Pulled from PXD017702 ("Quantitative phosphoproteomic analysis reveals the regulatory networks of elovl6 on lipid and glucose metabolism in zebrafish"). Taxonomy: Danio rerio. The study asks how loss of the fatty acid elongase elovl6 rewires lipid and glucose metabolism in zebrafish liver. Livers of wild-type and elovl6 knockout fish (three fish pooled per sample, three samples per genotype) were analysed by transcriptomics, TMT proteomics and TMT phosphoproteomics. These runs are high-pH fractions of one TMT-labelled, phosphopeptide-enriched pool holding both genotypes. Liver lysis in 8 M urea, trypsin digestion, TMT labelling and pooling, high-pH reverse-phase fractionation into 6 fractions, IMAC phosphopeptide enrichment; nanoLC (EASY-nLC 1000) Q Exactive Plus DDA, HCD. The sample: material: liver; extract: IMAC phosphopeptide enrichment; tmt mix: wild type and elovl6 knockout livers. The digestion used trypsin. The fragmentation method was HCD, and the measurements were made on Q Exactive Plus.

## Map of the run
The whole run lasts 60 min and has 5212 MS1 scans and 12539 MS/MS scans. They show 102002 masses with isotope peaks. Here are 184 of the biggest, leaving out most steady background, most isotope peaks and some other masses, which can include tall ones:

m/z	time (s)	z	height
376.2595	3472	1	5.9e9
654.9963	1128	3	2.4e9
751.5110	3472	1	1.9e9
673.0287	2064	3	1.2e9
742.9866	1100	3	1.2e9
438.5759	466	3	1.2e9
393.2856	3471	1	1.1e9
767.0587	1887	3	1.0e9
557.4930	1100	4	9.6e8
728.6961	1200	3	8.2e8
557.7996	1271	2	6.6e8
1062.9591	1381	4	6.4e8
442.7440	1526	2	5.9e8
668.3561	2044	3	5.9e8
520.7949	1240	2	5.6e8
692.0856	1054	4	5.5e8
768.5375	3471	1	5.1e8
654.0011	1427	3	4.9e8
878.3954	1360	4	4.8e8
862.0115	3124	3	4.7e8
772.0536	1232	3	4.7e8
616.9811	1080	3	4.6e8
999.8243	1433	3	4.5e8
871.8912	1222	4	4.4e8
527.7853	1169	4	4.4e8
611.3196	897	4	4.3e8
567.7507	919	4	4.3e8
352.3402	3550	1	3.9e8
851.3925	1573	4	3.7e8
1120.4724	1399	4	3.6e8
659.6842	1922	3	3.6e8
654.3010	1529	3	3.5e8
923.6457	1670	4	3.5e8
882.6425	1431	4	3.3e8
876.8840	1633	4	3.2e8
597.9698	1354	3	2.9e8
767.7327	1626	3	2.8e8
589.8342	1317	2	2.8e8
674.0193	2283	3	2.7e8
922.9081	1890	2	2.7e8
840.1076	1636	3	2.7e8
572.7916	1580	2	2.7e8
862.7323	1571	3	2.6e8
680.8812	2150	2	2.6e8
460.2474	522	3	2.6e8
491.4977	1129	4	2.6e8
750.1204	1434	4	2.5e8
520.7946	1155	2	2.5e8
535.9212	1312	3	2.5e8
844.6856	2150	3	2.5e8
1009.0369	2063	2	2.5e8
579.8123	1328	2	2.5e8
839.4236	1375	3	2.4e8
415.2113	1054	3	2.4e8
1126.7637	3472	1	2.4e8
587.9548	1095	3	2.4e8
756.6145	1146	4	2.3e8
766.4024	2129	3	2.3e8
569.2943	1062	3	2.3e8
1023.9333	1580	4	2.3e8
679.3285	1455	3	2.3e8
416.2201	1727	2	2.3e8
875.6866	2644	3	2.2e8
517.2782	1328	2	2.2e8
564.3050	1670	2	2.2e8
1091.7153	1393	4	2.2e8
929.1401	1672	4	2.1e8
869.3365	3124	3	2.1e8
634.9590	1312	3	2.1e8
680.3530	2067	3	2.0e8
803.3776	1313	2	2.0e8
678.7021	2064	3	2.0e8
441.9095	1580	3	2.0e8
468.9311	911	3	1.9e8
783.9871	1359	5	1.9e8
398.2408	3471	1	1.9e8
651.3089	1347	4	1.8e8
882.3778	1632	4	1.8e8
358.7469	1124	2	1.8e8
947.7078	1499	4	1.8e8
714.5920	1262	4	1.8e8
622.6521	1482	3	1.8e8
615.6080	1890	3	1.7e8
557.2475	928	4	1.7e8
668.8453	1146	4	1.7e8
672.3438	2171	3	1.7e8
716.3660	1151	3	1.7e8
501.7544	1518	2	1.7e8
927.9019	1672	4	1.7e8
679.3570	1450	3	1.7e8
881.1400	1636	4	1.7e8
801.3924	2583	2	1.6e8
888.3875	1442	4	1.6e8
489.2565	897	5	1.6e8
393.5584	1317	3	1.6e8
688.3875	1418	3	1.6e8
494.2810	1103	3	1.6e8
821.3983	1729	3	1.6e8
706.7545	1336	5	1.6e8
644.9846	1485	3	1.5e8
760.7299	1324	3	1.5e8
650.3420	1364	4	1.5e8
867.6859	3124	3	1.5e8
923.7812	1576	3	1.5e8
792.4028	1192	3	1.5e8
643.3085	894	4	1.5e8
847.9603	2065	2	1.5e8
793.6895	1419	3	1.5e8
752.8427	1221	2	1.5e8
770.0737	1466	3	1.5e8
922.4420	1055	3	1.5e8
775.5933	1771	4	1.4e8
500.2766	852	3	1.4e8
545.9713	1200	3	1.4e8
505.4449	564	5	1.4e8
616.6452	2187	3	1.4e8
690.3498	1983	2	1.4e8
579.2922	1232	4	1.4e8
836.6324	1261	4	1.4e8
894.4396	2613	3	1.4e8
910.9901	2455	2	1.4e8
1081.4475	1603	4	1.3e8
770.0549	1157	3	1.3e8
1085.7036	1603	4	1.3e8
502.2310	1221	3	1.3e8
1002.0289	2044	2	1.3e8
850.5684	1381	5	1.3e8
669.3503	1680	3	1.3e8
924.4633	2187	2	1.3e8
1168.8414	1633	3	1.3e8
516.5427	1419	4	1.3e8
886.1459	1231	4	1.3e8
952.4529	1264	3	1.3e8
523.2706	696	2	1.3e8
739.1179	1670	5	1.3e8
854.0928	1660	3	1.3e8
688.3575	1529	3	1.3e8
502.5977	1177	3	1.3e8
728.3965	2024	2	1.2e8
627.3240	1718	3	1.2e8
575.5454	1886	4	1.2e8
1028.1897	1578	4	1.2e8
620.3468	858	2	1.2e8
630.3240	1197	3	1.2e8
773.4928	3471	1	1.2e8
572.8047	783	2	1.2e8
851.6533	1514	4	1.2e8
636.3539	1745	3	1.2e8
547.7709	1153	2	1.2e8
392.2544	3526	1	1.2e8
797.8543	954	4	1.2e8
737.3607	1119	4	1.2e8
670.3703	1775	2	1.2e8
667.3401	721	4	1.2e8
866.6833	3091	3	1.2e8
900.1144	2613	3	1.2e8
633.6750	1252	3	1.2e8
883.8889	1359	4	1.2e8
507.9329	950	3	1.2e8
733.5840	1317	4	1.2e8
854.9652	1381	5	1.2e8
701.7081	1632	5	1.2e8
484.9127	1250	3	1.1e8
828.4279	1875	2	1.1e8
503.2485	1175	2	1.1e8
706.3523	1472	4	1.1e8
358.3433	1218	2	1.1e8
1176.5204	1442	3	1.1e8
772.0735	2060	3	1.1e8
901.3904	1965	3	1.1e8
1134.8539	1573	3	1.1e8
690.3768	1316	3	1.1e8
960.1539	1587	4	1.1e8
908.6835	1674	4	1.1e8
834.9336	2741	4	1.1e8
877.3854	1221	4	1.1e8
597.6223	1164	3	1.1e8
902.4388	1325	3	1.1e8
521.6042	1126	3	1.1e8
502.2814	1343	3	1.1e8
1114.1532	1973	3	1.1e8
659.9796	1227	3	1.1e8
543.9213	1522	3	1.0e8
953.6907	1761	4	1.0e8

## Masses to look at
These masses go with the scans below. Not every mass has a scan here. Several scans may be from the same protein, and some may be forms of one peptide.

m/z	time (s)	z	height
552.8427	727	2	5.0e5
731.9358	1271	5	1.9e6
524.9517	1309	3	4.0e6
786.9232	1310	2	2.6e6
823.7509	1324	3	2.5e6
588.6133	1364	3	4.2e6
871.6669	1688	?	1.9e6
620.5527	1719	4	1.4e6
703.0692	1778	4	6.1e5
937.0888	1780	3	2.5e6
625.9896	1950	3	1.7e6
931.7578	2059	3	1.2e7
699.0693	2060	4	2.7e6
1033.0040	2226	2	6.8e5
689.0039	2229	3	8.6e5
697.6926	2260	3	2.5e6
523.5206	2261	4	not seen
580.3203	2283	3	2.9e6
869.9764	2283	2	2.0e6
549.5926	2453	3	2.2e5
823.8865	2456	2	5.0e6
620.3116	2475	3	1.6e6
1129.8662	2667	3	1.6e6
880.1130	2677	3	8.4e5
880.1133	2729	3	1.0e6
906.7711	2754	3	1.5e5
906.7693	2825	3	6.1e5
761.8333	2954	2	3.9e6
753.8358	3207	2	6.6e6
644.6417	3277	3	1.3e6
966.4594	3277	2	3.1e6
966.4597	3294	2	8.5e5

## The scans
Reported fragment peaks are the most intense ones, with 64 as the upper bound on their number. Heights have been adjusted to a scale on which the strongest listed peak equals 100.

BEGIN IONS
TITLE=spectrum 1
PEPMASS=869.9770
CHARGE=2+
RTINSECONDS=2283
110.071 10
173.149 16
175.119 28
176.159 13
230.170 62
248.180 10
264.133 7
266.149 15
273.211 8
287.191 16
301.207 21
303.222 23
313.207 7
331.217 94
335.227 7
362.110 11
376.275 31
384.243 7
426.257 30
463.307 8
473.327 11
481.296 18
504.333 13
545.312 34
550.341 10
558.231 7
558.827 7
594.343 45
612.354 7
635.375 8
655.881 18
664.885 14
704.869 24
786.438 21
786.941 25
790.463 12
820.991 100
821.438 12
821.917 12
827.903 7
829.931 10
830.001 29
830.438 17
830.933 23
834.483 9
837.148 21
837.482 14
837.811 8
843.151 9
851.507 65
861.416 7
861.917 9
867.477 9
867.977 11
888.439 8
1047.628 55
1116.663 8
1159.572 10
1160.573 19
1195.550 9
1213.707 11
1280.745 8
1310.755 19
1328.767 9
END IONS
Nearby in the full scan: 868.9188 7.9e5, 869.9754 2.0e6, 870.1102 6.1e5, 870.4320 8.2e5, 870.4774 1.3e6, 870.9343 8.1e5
Ion assignments: 175.119 (y1), 230.170 (cleaved tag), 303.222 (a1), 331.217 (b1), 362.110 (int(PPS(+79.97))), 426.257 (y7^2), 558.231 (int(PPS(+79.97)PV)), 558.827 (y10-H3PO4^2), 594.343 (b4-H3PO4), 655.881 (y12-H3PO4^2), 704.869 (y12^2), 790.463 (b6-H3PO4), 820.991 (precursor-H3PO4^2), 834.483 (y7-NH3), 851.507 (y7), 888.439 (b6), 1047.628 (y9), 1213.707 (y11-H3PO4), 1310.755 (y12-H3PO4)
Ranked matches:
1. (+229.16)-TPPS(+79.97)PVPPQLLQR, very strong

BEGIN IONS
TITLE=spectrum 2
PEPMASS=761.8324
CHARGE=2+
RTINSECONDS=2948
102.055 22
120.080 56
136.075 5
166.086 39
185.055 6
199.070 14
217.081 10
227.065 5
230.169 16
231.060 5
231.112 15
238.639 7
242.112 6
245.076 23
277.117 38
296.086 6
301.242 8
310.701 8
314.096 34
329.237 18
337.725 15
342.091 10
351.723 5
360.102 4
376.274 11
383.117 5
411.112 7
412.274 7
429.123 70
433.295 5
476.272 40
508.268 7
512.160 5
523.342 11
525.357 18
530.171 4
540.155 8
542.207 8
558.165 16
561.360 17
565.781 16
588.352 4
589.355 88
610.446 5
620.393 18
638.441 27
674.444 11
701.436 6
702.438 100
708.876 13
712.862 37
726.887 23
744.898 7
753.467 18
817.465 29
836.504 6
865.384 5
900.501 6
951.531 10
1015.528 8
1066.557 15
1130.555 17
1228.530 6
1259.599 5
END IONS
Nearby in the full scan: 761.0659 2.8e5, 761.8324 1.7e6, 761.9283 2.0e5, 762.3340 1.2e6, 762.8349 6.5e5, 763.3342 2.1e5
Ion assignments: 102.055 (imm. E), 120.080 (imm. F), 166.086 (y1), 217.081 (int(DE-CO)), 227.065 (int(DE-H2O)), 230.169 (cleaved tag), 231.060 (int(DD)), 245.076 (int(DE)), 277.117 (y2-H2O), 301.242 (a1), 329.237 (b1), 342.091 (int(DDE-H2O)), 360.102 (int(DDE)), 412.274 (b2-CH4SO), 476.272 (b2), 525.357 (b3-CH4SO), 561.360 (a3), 589.355 (b3), 638.441 (b4-CH4SO), 674.444 (a4), 702.438 (b4), 753.467 (b5-CH4SO), 817.465 (b5), 900.501 (b6-H3PO4), 1015.528 (b7-H3PO4), 1130.555 (b8-H3PO4), 1228.530 (b8), 1259.599 (b9-H3PO4)
Ranked matches:
1. (+229.16)-VM(+15.99)LIDT(+79.97)DDEF, very strong

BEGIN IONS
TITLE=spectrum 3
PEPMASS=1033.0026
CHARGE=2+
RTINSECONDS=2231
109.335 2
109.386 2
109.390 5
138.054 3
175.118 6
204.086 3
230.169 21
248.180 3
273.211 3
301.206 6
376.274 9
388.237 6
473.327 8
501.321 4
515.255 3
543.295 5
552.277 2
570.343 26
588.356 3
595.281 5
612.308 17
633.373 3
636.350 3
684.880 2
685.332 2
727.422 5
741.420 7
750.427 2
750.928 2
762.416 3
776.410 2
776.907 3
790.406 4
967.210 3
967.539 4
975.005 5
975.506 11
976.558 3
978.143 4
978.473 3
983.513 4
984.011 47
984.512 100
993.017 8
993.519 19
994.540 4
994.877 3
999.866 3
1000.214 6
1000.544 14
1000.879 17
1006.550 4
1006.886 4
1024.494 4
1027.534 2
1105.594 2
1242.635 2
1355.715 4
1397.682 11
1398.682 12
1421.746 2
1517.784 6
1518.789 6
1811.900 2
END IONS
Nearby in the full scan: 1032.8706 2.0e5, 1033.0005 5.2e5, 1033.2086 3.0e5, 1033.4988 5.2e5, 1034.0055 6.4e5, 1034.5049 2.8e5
Ion assignments: 175.118 (y1), 230.169 (cleaved tag), 273.211 (a1), 301.206 (b1), 388.237 (b2), 473.327 (a3), 501.321 (b3), 515.255 (y4), 570.343 (b4-H3PO4), 595.281 (y5-NH3), 612.308 (y5), 984.011 (precursor-H3PO4^2), 984.512 (precursor-H3PO4^2 isotope), 1024.494 (precursor-NH3^2), 1242.635 (b10-H3PO4), 1355.715 (b11-H3PO4), 1397.682 (y12), 1398.682 (y12 isotope)
Ranked matches:
1. (+229.16)-ASLS(+79.97)PQSSLC(+57.02)LPPNER, strong

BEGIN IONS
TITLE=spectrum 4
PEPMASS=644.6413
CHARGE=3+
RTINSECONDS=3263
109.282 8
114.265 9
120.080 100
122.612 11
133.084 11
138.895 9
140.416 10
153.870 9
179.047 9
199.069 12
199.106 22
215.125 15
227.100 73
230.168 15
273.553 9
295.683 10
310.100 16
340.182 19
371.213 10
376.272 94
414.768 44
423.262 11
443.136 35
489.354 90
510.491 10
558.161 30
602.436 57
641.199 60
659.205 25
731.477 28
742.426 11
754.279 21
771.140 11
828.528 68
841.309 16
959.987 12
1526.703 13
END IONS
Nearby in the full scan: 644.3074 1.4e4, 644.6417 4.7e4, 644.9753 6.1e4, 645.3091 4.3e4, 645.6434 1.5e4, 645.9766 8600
Ion assignments: 120.080 (imm. F), 199.069 (b2-H3PO4), 199.106 (int(PE-CO)), 227.100 (int(PE)), 230.168 (cleaved tag), 340.182 (int(PEL)), 376.272 (y1), 414.768 (y5^2), 443.136 (b4-H3PO4), 489.354 (y2), 558.161 (b5-H3PO4), 602.436 (y3), 659.205 (b6-H3PO4), 731.477 (y4), 828.528 (y5)
Ranked matches:
1. (+42.01)-S(+79.97)SEDDTISFPELIK(+229.16), weak
2. (+42.01)-SS(+79.97)EDDTISFPELIK(+229.16), weak
The doubt is over which residue is modified.

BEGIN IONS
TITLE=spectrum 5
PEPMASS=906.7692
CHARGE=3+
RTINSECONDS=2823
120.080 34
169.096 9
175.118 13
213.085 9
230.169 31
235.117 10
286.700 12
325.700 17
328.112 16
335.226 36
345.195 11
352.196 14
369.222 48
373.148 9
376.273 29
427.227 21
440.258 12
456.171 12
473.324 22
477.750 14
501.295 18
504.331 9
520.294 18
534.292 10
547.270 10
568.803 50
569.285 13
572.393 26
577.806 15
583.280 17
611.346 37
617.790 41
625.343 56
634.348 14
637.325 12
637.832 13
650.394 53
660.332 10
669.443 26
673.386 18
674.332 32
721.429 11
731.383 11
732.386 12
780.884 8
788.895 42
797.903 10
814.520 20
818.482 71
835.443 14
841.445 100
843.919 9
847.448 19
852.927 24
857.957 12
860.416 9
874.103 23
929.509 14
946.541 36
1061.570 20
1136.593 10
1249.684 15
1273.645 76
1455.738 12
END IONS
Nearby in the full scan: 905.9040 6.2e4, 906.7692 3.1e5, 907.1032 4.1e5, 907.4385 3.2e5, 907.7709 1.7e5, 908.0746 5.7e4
Ion assignments: 169.096 (int(PA)), 175.118 (y1), 213.085 (int(PD)), 230.169 (cleaved tag), 325.700 (y6^2), 328.112 (int(PDD)), 345.195 (b1), 352.196 (y3-NH3), 369.222 (y3), 427.227 (b5-H3PO4^2), 440.258 (y4), 456.171 (int(PDDQ)), 477.750 (b6-H3PO4^2), 501.295 (b2), 534.292 (b7-H3PO4^2), 583.280 (b7^2), 617.790 (b8-H3PO4^2), 637.325 (y12^2), 637.832 (y12^2 isotope), 650.394 (y6), 674.332 (b9-H3PO4^2), 721.429 (y7), 818.482 (y8), 835.443 (y16-H3PO4^2), 874.103 (precursor-H3PO4^3), 929.509 (y9-NH3), 946.541 (y9), 1061.570 (y10), 1273.645 (y12), 1455.738 (y14-H3PO4)
Ranked matches:
1. (+229.16)-DRPWS(+79.97)TIS(+79.97)IPDDQPAPLAPPR, very strong

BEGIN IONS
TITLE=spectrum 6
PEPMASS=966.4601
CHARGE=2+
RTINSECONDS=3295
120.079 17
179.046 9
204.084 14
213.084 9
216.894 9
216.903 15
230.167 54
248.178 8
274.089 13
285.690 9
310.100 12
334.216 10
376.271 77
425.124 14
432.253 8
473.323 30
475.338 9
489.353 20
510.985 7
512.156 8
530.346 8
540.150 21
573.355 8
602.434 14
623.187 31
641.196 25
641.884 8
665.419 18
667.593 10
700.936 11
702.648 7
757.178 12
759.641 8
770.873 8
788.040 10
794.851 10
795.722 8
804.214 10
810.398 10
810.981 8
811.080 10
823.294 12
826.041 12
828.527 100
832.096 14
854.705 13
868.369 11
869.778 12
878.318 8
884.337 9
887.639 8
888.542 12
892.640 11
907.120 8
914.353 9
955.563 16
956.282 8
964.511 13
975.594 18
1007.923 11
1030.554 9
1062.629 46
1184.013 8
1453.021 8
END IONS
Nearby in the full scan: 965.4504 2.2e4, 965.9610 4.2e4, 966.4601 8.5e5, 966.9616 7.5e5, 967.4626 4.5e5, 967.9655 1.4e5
Ion assignments: 120.079 (imm. F), 230.167 (cleaved tag), 376.271 (y1), 489.353 (y2), 602.434 (y3), 757.178 (b6), 828.527 (y5), 975.594 (y6), 1062.629 (y7)
Ranked matches:
1. (+42.01)-SS(+79.97)EDDTISFPELIK(+229.16), weak
2. (+42.01)-S(+79.97)SEDDTISFPELIK(+229.16), weak
3. (+42.01)-SSEDDT(+79.97)ISFPELIK(+229.16), very weak
The doubt is over which residue is modified.

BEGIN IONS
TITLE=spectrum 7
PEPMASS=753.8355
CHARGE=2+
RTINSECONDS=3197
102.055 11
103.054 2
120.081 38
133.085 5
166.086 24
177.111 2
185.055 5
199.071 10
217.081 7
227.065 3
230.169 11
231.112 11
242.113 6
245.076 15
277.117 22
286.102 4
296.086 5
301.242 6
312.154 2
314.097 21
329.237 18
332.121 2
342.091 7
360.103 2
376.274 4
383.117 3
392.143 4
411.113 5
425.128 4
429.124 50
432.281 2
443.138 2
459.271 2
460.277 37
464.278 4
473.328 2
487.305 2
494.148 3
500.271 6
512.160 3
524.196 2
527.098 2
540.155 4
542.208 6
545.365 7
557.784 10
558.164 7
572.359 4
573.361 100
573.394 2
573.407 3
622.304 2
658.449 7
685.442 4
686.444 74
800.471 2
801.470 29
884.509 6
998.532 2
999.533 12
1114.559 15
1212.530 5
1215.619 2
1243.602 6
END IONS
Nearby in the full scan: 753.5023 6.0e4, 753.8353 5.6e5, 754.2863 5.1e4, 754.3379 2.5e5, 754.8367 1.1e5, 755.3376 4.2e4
Relative to scan 2, this peptide measures about 15.99 Da lighter. Recurring here: that scan's b1 and y1. Shifted by that mass: scan 2's b2 to 460.277, b3 to 573.361, b4 to 686.444, b5 to 801.470, b8 to 1212.530.
Ion assignments: 102.055 (imm. E), 120.081 (imm. F), 166.086 (y1), 217.081 (int(DE-CO)), 227.065 (int(DE-H2O)), 230.169 (cleaved tag), 245.076 (int(DE)), 277.117 (y2-H2O), 301.242 (a1), 329.237 (b1), 342.091 (int(DDE-H2O)), 360.103 (int(DDE)), 392.143 (y3-H2O), 432.281 (a2), 460.277 (b2), 527.098 (int(DT(+79.97)DD)), 545.365 (a3), 573.361 (b3), 658.449 (a4), 686.444 (b4), 801.470 (b5), 884.509 (b6-H3PO4), 999.533 (b7-H3PO4), 1114.559 (b8-H3PO4), 1212.530 (b8), 1243.602 (b9-H3PO4)
Ranked matches:
1. (+229.16)-VMLIDT(+79.97)DDEF, very strong

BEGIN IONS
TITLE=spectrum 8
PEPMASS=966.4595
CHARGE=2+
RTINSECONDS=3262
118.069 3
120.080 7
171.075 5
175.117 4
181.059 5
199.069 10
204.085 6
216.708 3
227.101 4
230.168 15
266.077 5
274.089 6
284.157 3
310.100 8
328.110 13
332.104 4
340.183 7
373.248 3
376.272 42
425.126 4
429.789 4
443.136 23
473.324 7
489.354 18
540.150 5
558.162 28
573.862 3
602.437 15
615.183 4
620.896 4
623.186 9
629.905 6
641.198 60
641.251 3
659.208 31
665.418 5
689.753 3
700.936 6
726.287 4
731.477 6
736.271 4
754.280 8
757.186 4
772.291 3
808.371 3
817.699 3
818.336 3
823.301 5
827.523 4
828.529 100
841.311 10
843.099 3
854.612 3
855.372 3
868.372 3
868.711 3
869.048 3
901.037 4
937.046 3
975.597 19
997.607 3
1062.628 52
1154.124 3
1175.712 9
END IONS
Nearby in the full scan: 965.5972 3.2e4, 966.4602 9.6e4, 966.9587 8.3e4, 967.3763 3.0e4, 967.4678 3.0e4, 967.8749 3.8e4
Ion assignments: 120.080 (imm. F), 199.069 (b2-H3PO4), 227.101 (int(PE)), 230.168 (cleaved tag), 328.110 (b3-H3PO4), 332.104 (int(DDT)), 340.183 (int(PEL)), 376.272 (y1), 443.136 (b4-H3PO4), 489.354 (y2), 558.162 (b5-H3PO4), 602.437 (y3), 659.208 (b6-H3PO4), 731.477 (y4), 757.186 (b6), 772.291 (b7-H3PO4), 828.529 (y5), 975.597 (y6), 1062.628 (y7), 1175.712 (y8)
Ranked matches:
1. (+42.01)-SS(+79.97)EDDTISFPELIK(+229.16), weak
2. (+42.01)-S(+79.97)SEDDTISFPELIK(+229.16), very weak
The doubt is over which residue is modified.

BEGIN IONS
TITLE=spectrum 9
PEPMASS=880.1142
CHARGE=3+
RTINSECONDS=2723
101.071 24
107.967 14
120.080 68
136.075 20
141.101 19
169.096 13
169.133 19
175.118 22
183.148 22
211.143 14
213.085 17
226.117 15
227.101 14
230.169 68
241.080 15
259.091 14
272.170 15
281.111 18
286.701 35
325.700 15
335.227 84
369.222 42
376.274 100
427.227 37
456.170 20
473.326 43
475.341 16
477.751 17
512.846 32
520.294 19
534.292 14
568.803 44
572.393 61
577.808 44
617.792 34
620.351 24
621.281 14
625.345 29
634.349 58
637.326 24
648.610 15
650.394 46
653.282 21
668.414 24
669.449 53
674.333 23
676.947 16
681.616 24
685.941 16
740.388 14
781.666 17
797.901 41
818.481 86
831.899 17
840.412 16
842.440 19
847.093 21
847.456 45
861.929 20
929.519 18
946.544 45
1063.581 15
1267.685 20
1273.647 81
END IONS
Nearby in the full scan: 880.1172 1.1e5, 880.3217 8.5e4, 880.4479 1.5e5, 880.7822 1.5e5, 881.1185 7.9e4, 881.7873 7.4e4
Compared with scan 5, the neutral mass is about 79.97 Da lighter. Shared peaks include scan 5's y1, y3, y6, y6^2, y8, y9, y12 and y12^2.
Ion assignments: 101.071 (imm. Q), 175.118 (y1), 230.169 (cleaved tag), 272.170 (y2), 325.700 (y6^2), 369.222 (y3), 427.227 (b5-H3PO4^2), 456.170 (int(PDDQ)), 477.751 (b6-H3PO4^2), 534.292 (b7-H3PO4^2), 577.808 (b8-H3PO4^2), 617.792 (b8-H2O^2), 634.349 (b9-H3PO4^2), 637.326 (y12^2), 650.394 (y6), 674.333 (b9-H2O^2), 740.388 (b11-H3PO4^2), 797.901 (b12-H3PO4^2), 818.481 (y8), 847.456 (precursor-H3PO4^3), 861.929 (b13-H3PO4^2), 929.519 (y9-NH3), 946.544 (y9), 1267.685 (b9-H3PO4), 1273.647 (y12)
Ranked matches:
1. (+229.16)-DRPWS(+79.97)TISIPDDQPAPLAPPR, strong

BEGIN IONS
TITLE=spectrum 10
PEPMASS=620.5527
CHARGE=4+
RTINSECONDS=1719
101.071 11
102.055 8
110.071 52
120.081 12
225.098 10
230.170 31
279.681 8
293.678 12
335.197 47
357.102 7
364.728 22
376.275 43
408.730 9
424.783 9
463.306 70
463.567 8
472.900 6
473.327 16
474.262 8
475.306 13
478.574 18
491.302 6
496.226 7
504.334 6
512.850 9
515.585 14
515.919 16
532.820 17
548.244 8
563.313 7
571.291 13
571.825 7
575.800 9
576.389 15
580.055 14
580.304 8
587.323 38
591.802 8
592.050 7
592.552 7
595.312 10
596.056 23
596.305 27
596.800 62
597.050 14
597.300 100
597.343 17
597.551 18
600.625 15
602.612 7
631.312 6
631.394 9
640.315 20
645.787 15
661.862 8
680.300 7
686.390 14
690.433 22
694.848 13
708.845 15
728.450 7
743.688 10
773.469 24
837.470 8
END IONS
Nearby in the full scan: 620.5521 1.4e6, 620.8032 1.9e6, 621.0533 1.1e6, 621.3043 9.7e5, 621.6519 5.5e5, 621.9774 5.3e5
Ion assignments: 101.071 (imm. Q), 102.055 (imm. E), 110.071 (imm. H), 120.081 (imm. F), 225.098 (int(SH)), 230.170 (cleaved tag), 293.678 (b3^2), 335.197 (b4-H3PO4^2), 376.275 (y1), 408.730 (b5-H3PO4^2), 463.306 (y2), 474.262 (y6-H2O^2), 548.244 (b12^3), 563.313 (y8-CH4SO^2), 576.389 (y3), 595.312 (y8^2), 596.056 (precursor-H3PO4^4), 596.305 (precursor-H3PO4^4 isotope), 596.800 (b9-H3PO4^2), 640.315 (b10-H3PO4^2), 645.787 (b9^2), 680.300 (b10-H2O^2), 690.433 (y4), 708.845 (b11-H3PO4^2), 773.469 (y5-CH4SO), 837.470 (y5)
Ranked matches:
1. (+229.16)-RAET(+79.97)FGGFDSHQM(+15.99)NISK(+229.16), very strong

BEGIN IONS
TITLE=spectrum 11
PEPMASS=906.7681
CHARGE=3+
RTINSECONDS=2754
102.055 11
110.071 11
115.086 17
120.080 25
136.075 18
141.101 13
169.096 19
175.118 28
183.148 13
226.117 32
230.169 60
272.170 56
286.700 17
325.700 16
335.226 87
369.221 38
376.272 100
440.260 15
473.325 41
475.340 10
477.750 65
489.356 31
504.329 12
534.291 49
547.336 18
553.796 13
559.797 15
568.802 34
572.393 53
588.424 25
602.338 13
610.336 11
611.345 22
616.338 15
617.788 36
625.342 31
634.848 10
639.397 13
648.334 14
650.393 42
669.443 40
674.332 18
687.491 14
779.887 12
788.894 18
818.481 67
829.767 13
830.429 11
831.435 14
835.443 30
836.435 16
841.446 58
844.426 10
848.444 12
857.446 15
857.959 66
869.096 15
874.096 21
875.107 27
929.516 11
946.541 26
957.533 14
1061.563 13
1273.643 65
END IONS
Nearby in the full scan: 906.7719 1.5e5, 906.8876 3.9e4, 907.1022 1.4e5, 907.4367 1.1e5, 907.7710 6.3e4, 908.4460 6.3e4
Same precursor as scan 5. Recurring here: that scan's y3, y4, y6, y6^2, y8, y9, y10 and y12.
Ion assignments: 175.118 (y1), 230.169 (cleaved tag), 272.170 (y2), 325.700 (y6^2), 369.221 (y3), 440.260 (y4), 477.750 (b6-H3PO4^2), 534.291 (b7-H3PO4^2), 617.788 (b8-H3PO4^2), 650.393 (y6), 674.332 (b9-H3PO4^2), 818.481 (y8), 835.443 (y16-H3PO4^2), 874.096 (precursor-H3PO4^3), 929.516 (y9-NH3), 946.541 (y9), 1061.563 (y10), 1273.643 (y12)
Ranked matches:
1. (+229.16)-DRPWS(+79.97)TIS(+79.97)IPDDQPAPLAPPR, moderate
2. (+229.16)-DRPWST(+79.97)IS(+79.97)IPDDQPAPLAPPR, very weak
The doubt is over which residue is modified.

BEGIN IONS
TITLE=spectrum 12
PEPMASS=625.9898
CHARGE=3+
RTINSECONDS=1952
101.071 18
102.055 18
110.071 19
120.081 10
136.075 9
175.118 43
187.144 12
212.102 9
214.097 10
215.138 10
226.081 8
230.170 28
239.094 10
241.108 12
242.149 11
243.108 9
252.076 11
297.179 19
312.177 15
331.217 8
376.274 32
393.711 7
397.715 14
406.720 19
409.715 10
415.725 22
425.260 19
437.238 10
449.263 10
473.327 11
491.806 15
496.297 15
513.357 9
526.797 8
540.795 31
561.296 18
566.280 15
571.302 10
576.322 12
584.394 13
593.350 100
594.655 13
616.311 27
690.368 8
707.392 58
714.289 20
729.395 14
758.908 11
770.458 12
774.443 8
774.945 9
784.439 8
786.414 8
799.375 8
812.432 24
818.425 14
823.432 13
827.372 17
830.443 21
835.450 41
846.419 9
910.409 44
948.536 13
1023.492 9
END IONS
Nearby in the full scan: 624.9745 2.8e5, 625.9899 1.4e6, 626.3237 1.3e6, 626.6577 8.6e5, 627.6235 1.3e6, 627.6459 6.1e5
Ion assignments: 101.071 (imm. Q), 110.071 (imm. H), 175.118 (y1), 187.144 (int(LT-CO)), 212.102 (int(NP)), 215.138 (int(LT)), 230.170 (cleaved tag), 242.149 (int(LQ)), 243.108 (int(QN)), 297.179 (y5^2), 312.177 (y2), 331.217 (b1), 409.715 (y7-NH3^2), 425.260 (y3), 496.297 (y4), 576.322 (y5-NH3), 593.350 (y5), 616.311 (b4-H3PO4), 690.368 (y6-NH3), 707.392 (y6), 714.289 (b4), 729.395 (b5-H3PO4), 799.375 (a5), 818.425 (y7-NH3), 827.372 (b5), 830.443 (b6-H3PO4), 835.450 (y7), 910.409 (b6-H2O), 948.536 (y8), 1023.492 (b7-H2O)
Ranked matches:
1. (+229.16)-TTS(+79.97)DLTLQNPALHR, weak
2. (+229.16)-TT(+79.97)SDLTLQNPALHR, weak
3. (+229.16)-T(+79.97)TSDLTLQNPALHR, very weak
The doubt is over which residue is modified.

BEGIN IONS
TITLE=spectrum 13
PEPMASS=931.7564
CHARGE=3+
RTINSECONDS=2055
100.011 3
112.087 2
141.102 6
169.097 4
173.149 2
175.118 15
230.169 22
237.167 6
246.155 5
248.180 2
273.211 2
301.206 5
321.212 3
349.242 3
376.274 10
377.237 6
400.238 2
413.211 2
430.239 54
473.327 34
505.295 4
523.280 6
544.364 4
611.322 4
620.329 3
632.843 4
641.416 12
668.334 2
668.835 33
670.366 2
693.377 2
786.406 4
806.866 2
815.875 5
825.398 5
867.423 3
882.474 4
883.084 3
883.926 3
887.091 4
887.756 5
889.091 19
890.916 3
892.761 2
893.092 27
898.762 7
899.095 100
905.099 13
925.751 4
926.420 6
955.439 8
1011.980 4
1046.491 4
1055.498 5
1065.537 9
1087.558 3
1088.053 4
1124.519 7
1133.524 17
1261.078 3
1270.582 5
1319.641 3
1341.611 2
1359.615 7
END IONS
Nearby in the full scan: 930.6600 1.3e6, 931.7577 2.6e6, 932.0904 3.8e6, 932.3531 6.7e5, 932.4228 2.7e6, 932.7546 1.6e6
Ion assignments: 112.087 (imm. R-NH3), 175.118 (y1), 230.169 (cleaved tag), 246.155 (y2), 349.242 (a1), 377.237 (b1), 413.211 (y4-NH3), 430.239 (y4), 505.295 (b2), 611.322 (b9^2), 668.835 (b10^2), 693.377 (b4), 786.406 (y8-H3PO4), 815.875 (y15-H3PO4^2), 825.398 (b13^2), 890.916 (b14^2), 899.095 (precursor-H3PO4^3), 925.751 (precursor-H2O^3), 955.439 (b15^2), 1011.980 (b16^2), 1046.491 (y10-H3PO4), 1055.498 (b17^2), 1065.537 (b8), 1133.524 (b19-H3PO4^2), 1261.078 (b22-H3PO4^2), 1319.641 (b10-NH3), 1359.615 (y13-H3PO4)
Ranked matches:
1. (+229.16)-FQSTGSLDRDPSEMELSSS(+79.97)PSAR, strong

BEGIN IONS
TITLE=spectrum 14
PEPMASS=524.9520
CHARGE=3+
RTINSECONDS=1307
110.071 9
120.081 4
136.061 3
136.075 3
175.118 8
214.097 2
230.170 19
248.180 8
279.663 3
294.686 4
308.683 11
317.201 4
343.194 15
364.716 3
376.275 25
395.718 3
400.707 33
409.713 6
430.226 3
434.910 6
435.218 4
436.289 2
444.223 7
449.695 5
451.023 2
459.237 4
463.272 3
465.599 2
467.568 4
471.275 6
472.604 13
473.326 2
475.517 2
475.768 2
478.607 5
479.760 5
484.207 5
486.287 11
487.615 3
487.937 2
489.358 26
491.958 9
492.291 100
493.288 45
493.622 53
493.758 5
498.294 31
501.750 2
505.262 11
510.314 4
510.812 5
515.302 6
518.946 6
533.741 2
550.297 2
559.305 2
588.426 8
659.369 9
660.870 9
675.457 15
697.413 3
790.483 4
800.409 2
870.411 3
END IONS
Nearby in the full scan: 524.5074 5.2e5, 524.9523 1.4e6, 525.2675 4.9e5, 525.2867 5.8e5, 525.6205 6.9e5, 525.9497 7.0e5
Ion assignments: 230.170 (cleaved tag), 308.683 (b3^2), 343.194 (b4-H3PO4^2), 376.275 (y1), 400.707 (b5-H3PO4^2), 444.223 (b6-H3PO4^2), 449.695 (b5^2), 484.207 (b6-H2O^2), 489.358 (y2), 492.291 (precursor-H3PO4^3), 493.758 (b7-H3PO4^2), 518.946 (precursor-H2O^3), 533.741 (b7-H2O^2), 550.297 (b8-H3PO4^2), 588.426 (y3), 675.457 (y4), 790.483 (y5), 800.409 (b5-H3PO4)
Ranked matches:
1. (+229.16)-RTES(+79.97)DSVLK(+229.16), strong

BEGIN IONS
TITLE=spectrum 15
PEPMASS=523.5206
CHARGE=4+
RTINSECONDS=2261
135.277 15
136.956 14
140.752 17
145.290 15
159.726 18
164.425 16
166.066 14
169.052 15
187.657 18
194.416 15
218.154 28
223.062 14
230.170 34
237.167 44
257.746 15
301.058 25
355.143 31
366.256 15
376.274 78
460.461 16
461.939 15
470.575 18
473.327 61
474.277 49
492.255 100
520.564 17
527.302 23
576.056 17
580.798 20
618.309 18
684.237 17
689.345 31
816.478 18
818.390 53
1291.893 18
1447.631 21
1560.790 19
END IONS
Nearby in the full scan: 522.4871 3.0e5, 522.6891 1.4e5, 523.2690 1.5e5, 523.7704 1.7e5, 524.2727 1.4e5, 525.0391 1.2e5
Ion assignments: 230.170 (cleaved tag), 237.167 (y2^2), 376.274 (y1), 473.327 (y2), 580.798 (y9^2), 618.309 (b3), 689.345 (b4), 818.390 (b5)
Ranked matches:
1. (+229.16)-DIC(+57.02)AELPPSS(+79.97)PAAPK(+229.16), moderate
2. (+229.16)-DIC(+57.02)AELPPS(+79.97)SPAAPK(+229.16), very weak
The doubt is over which residue is modified.

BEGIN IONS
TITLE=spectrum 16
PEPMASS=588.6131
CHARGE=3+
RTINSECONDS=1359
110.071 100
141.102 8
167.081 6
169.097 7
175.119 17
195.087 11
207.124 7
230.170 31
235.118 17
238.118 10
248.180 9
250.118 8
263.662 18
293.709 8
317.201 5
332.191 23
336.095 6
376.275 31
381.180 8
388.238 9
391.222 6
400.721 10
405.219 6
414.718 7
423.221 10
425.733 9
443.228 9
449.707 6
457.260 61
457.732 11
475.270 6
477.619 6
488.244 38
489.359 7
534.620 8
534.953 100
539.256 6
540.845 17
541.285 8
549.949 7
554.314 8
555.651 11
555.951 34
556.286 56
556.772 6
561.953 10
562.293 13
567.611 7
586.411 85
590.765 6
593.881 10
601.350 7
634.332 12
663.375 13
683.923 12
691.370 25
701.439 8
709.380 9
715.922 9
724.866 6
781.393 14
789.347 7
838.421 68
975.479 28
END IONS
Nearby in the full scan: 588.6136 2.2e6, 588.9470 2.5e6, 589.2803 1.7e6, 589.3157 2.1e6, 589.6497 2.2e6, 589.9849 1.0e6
Ion assignments: 110.071 (imm. H), 175.119 (y1), 230.170 (cleaved tag), 317.201 (b1), 336.095 (int(AS(+79.97)P)), 388.238 (b2), 414.718 (b6-H3PO4^2), 443.228 (b7-H3PO4^2), 457.260 (b3-H3PO4), 488.244 (y8^2), 554.314 (b4-H3PO4), 555.951 (precursor-H3PO4^3), 556.286 (precursor-H3PO4^3 isotope), 556.772 (y9^2), 634.332 (y5), 691.370 (b5-H3PO4), 781.393 (y6), 789.347 (b5), 838.421 (y7), 975.479 (y8)
Ranked matches:
1. (+229.16)-SAS(+79.97)PHHGFTIMNR, very strong

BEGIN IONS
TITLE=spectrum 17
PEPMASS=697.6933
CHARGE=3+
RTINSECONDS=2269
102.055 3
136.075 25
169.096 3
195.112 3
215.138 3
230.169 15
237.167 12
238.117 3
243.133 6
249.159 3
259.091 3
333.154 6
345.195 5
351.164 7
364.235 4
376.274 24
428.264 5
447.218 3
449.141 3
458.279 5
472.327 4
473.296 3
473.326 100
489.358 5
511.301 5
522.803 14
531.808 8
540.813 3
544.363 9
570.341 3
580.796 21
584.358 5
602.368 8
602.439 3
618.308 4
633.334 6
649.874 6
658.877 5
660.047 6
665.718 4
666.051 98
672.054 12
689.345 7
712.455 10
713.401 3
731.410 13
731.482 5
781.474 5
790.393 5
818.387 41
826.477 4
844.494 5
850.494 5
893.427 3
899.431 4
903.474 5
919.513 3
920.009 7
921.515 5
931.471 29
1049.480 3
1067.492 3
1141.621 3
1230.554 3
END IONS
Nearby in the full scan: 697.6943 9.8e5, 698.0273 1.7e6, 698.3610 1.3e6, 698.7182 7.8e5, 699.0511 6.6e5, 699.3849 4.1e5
Ion assignments: 102.055 (imm. E), 169.096 (int(PA)), 195.112 (int(PP)), 215.138 (int(EL-CO)), 230.169 (cleaved tag), 237.167 (y2^2), 243.133 (int(EL)), 345.195 (b1), 376.274 (y1), 449.141 (int(PPSS(+79.97))), 458.279 (b2), 473.326 (y2), 531.808 (y9-H3PO4^2), 544.363 (y3), 580.796 (y9^2), 618.308 (b3), 689.345 (b4), 712.455 (y5), 781.474 (y6-H3PO4), 790.393 (a5), 818.387 (b5), 903.474 (a6), 931.471 (b6)
Ranked matches:
1. (+229.16)-DIC(+57.02)AELPPSS(+79.97)PAAPK(+229.16), strong
2. (+229.16)-DIC(+57.02)AELPPS(+79.97)SPAAPK(+229.16), very weak
The doubt is over which residue is modified.

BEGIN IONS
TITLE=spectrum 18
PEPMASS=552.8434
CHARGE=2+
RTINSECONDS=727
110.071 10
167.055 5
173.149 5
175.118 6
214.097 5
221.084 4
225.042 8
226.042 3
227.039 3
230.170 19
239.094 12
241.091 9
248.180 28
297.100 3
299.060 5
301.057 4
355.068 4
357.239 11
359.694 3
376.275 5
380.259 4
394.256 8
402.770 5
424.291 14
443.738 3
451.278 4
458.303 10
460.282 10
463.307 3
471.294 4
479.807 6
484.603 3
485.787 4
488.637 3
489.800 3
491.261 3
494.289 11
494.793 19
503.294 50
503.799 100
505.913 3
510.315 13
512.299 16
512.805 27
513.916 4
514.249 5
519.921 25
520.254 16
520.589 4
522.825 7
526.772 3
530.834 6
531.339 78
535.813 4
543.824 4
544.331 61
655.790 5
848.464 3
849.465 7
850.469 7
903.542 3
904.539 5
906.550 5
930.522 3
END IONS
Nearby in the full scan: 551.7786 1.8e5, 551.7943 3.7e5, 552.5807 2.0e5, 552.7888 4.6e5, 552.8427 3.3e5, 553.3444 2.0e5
Ion assignments: no ion series assigned
Ranked matches: unassigned

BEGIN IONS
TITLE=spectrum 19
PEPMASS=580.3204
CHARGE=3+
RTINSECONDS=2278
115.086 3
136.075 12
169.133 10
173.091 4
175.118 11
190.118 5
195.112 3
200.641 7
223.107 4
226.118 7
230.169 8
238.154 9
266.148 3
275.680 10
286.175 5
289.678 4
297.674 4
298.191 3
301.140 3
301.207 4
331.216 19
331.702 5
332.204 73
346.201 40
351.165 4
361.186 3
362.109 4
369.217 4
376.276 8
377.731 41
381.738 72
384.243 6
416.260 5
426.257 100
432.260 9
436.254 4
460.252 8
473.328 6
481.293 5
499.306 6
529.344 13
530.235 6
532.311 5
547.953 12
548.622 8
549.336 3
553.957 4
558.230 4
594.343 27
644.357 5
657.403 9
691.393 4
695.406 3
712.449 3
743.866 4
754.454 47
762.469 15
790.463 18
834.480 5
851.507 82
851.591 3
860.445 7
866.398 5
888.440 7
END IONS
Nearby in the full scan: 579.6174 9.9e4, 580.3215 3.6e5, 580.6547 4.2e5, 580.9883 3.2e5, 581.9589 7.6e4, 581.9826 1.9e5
The same neutral mass as scan 1, in a different charge state and at about the same time. The peaks in common include scan 1's b1, b6, y1, y7 and y7^2.
Ion assignments: 175.118 (y1), 195.112 (int(PP)), 226.118 (int(PQ)), 230.169 (cleaved tag), 331.216 (b1), 362.109 (int(PPS(+79.97))), 369.217 (y6-NH3^2), 377.731 (y6^2), 416.260 (y3), 426.257 (y7^2), 436.254 (int(PPQL)), 529.344 (y4), 549.336 (int(PPQLL)), 558.230 (int(PPS(+79.97)PV)), 594.343 (b4-H3PO4), 657.403 (y5), 691.393 (b5-H3PO4), 754.454 (y6), 790.463 (b6-H3PO4), 834.480 (y7-NH3), 851.507 (y7), 860.445 (a6), 888.440 (b6)
Ranked matches:
1. (+229.16)-TPPS(+79.97)PVPPQLLQR, very strong

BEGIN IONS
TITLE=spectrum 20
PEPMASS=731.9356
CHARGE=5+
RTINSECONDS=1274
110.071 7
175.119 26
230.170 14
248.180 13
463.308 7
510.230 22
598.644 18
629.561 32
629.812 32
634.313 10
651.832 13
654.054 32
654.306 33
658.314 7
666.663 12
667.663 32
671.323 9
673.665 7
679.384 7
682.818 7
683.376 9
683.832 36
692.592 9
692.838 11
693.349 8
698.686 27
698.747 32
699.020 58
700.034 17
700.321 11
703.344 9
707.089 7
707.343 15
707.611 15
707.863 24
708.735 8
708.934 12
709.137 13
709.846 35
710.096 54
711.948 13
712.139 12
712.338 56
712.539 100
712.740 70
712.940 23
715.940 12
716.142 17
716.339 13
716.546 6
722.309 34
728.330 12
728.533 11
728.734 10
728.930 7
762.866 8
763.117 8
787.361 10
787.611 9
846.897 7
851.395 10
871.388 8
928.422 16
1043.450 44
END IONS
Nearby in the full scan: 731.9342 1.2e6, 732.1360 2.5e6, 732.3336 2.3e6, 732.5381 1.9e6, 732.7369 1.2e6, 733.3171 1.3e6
Ion assignments: 110.071 (imm. H), 175.119 (y1), 230.170 (cleaved tag), 510.230 (y4), 712.338 (precursor-H3PO4^5), 712.539 (precursor-H3PO4^5 isotope), 712.740 (precursor-H3PO4^5 2nd isotope), 712.940 (precursor-H3PO4^5 3rd isotope), 722.309 (y6), 728.330 (precursor-H2O^5), 728.533 (precursor-NH3^5), 728.734 (precursor-NH3^5 isotope), 728.930 (precursor-NH3^5 2nd isotope), 928.422 (b5), 1043.450 (b6)
Ranked matches:
1. (+229.16)-YYQEDDPK(+229.16)RPTAEGHSYRDS(+79.97)PDYGDR, very weak
2. (+229.16)-YYQEDDPK(+229.16)RPTAEGHSY(+79.97)RDSPDYGDR, very weak
3. (+229.16)-YYQEDDPK(+229.16)RPTAEGHS(+79.97)YRDSPDYGDR, very weak
The doubt is over which residue is modified.

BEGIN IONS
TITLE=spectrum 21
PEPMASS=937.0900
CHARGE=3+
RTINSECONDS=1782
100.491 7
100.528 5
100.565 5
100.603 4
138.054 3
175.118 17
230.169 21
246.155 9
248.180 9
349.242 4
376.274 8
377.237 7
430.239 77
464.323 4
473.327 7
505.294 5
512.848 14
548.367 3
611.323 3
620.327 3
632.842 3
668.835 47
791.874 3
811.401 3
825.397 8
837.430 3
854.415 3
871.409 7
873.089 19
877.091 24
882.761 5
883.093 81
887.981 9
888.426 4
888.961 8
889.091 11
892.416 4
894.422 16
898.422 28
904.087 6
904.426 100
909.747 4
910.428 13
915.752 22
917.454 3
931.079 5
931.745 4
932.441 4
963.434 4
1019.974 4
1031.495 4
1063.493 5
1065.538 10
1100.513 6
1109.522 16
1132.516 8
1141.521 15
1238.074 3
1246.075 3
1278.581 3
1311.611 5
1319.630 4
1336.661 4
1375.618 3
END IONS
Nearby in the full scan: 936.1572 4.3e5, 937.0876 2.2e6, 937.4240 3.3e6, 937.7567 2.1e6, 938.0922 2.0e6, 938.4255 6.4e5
Compared with scan 13, this peptide measures about 16.00 Da heavier. The peaks in common include scan 13's b2, b8, b9^2, b10^2, b13^2, y1, y2 and y4. Shifted by that mass, divided by the ion's charge: that scan's b15^2 to 963.434, b16^2 to 1019.974, b17^2 to 1063.493.
Ion assignments: 175.118 (y1), 230.169 (cleaved tag), 246.155 (y2), 349.242 (a1), 377.237 (b1), 430.239 (y4), 505.294 (b2), 611.323 (b9^2), 668.835 (b10^2), 825.397 (b13^2), 837.430 (b6), 904.426 (precursor-H3PO4^3), 915.752 (precursor-CH4SO^3), 931.079 (precursor-H2O^3), 963.434 (b15^2), 1019.974 (b16^2), 1063.493 (b17^2), 1065.538 (b8), 1141.521 (b19-H3PO4^2), 1319.630 (b10-NH3), 1336.661 (b10), 1375.618 (y13-H3PO4)
Ranked matches:
1. (+229.16)-FQSTGSLDRDPSEM(+15.99)ELSSS(+79.97)PSAR, strong

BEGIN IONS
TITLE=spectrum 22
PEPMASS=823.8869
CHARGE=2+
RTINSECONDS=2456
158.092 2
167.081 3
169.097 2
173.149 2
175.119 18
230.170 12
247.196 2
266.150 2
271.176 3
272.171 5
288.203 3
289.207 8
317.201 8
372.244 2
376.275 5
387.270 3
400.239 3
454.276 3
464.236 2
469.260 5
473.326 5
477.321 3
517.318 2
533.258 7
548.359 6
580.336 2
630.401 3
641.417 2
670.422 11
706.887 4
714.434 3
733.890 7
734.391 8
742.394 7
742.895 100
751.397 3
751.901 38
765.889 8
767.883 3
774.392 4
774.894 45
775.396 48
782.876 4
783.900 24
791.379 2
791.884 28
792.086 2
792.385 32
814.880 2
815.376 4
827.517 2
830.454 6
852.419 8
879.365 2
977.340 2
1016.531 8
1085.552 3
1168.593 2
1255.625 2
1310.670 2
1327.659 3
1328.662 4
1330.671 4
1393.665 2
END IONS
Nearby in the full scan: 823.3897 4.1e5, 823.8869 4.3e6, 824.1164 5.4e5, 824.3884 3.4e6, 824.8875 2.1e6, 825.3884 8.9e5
Ion assignments: 158.092 (y1-NH3), 175.119 (y1), 230.170 (cleaved tag), 271.176 (y2-NH3), 288.203 (y2), 289.207 (a1), 317.201 (b1), 387.270 (y3), 400.239 (b2-CH4SO), 464.236 (b2), 533.258 (b3-H3PO4), 670.422 (y6), 774.894 (precursor-H3PO4^2), 775.396 (precursor-H3PO4^2 isotope), 791.884 (precursor-CH4SO^2), 792.385 (precursor-CH4SO^2 isotope), 814.880 (precursor-H2O^2), 815.376 (precursor-NH3^2), 830.454 (y7), 879.365 (b5-H3PO4), 977.340 (b5), 1016.531 (y8), 1085.552 (y9-H3PO4)
Ranked matches:
1. (+229.16)-SM(+15.99)S(+79.97)WC(+57.02)PSVVLR, very strong

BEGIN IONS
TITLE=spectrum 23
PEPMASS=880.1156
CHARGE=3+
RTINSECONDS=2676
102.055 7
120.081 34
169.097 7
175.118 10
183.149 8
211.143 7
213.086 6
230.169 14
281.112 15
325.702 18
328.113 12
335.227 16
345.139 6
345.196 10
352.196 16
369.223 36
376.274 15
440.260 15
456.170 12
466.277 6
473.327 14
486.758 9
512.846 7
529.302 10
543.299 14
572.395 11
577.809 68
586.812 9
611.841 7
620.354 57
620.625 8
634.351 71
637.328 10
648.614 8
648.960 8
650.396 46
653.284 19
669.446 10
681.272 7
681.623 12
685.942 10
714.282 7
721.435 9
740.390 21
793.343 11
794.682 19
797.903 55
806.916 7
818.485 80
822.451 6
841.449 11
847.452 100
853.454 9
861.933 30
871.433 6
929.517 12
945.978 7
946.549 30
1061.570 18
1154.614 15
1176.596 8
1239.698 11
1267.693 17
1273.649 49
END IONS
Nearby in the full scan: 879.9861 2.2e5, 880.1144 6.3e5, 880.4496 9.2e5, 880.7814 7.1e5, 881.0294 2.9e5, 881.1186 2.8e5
The same precursor as scan 9. A modification may sit on another residue here, which would move the fragments between the two sites. The peaks in common include that scan's y1, y3, y6, y6^2, y8, y9, y12 and y12^2.
Ion assignments: 169.097 (int(PA)), 175.118 (y1), 183.149 (int(IP-CO)), 211.143 (int(IP)), 213.086 (int(PD)), 230.169 (cleaved tag), 325.702 (y6^2), 328.113 (int(PDD)), 345.196 (b1), 352.196 (y3-NH3), 369.223 (y3), 440.260 (y4), 456.170 (int(PDDQ)), 486.758 (b6^2), 543.299 (b7^2), 577.809 (b8-H3PO4^2), 634.351 (b9-H3PO4^2), 637.328 (y12^2), 650.396 (y6), 721.435 (y7), 740.390 (b11-H3PO4^2), 797.903 (b12-H3PO4^2), 818.485 (y8), 847.452 (precursor-H3PO4^3), 853.454 (b5-H2O), 861.933 (b13-H3PO4^2), 929.517 (y9-NH3), 945.978 (b15-H3PO4^2), 946.549 (y9), 1061.570 (y10), 1154.614 (b8-H3PO4), 1176.596 (y11), 1267.693 (b9-H3PO4), 1273.649 (y12)
Ranked matches:
1. (+229.16)-DRPWSTIS(+79.97)IPDDQPAPLAPPR, very strong

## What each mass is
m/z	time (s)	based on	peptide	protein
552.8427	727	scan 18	unknown	-
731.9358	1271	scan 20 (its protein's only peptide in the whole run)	(+229.16)-YYQEDDPK(+229.16)RPTAEGHSYRDS(+79.97)PDYGDR (only a guess)	synm, if the peptide is right (rests on one peptide)
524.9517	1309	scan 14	(+229.16)-RTES(+79.97)DSVLK(+229.16)	akap13
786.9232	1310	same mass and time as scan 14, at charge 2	(+229.16)-RTES(+79.97)DSVLK(+229.16)	akap13
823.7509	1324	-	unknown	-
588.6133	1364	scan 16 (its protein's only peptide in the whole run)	(+229.16)-SAS(+79.97)PHHGFTIMNR	dcp1a (rests on one peptide)
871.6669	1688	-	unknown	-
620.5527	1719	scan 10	(+229.16)-RAET(+79.97)FGGFDSHQM(+15.99)NISK(+229.16)	akap13
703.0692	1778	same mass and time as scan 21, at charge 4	(+229.16)-FQSTGSLDRDPSEM(+15.99)ELSSS(+79.97)PSAR	akap13
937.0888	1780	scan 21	(+229.16)-FQSTGSLDRDPSEM(+15.99)ELSSS(+79.97)PSAR	akap13
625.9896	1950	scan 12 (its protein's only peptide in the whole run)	(+229.16)-TTS(+79.97)DLTLQNPALHR (site uncertain)	prickle2b (rests on one peptide)
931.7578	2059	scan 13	(+229.16)-FQSTGSLDRDPSEMELSSS(+79.97)PSAR	akap13
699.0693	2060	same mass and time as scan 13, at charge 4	(+229.16)-FQSTGSLDRDPSEMELSSS(+79.97)PSAR	akap13
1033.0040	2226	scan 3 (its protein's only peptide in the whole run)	(+229.16)-ASLS(+79.97)PQSSLC(+57.02)LPPNER	hic1 (rests on one peptide)
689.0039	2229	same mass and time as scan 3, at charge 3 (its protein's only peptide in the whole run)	(+229.16)-ASLS(+79.97)PQSSLC(+57.02)LPPNER	hic1 (rests on one peptide)
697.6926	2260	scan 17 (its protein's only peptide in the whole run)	(+229.16)-DIC(+57.02)AELPPSS(+79.97)PAAPK(+229.16) (site uncertain)	nufip2 (rests on one peptide)
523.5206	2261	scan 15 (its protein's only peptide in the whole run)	(+229.16)-DIC(+57.02)AELPPSS(+79.97)PAAPK(+229.16) (site uncertain)	nufip2 (rests on one peptide)
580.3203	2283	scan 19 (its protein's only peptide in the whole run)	(+229.16)-TPPS(+79.97)PVPPQLLQR	plpp6 (rests on one peptide)
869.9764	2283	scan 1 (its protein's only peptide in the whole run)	(+229.16)-TPPS(+79.97)PVPPQLLQR	plpp6 (rests on one peptide)
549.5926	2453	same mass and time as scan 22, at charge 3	(+229.16)-SM(+15.99)S(+79.97)WC(+57.02)PSVVLR	akap13
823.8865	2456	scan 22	(+229.16)-SM(+15.99)S(+79.97)WC(+57.02)PSVVLR	akap13
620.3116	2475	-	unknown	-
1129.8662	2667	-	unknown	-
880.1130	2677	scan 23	(+229.16)-DRPWSTIS(+79.97)IPDDQPAPLAPPR	akap13
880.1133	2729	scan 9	(+229.16)-DRPWS(+79.97)TISIPDDQPAPLAPPR	akap13
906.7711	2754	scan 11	(+229.16)-DRPWS(+79.97)TIS(+79.97)IPDDQPAPLAPPR (site uncertain)	akap13
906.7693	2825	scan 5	(+229.16)-DRPWS(+79.97)TIS(+79.97)IPDDQPAPLAPPR	akap13
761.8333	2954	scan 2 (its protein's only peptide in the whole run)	(+229.16)-VM(+15.99)LIDT(+79.97)DDEF	tmem184a (rests on one peptide)
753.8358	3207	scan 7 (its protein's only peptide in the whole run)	(+229.16)-VMLIDT(+79.97)DDEF	tmem184a (rests on one peptide)
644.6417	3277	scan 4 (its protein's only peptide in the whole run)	(+42.01)-S(+79.97)SEDDTISFPELIK(+229.16) (site uncertain)	tymp (rests on one peptide)
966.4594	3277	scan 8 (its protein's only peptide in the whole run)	(+42.01)-SS(+79.97)EDDTISFPELIK(+229.16) (site uncertain)	tymp (rests on one peptide)
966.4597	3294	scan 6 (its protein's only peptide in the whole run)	(+42.01)-SS(+79.97)EDDTISFPELIK(+229.16) (site uncertain)	tymp (rests on one peptide)

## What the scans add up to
- Scans 5, 9, 10, 11, 13, 14, 21, 22 and 23: 5 peptides of A-kinase anchor protein 13 isoform X1 (akap13, A0A8M3AWE0). These scans cover residues 1300-1310, 1615-1635, 2203-2219, 2236-2244 and 2448-2470 of its 2553 residues.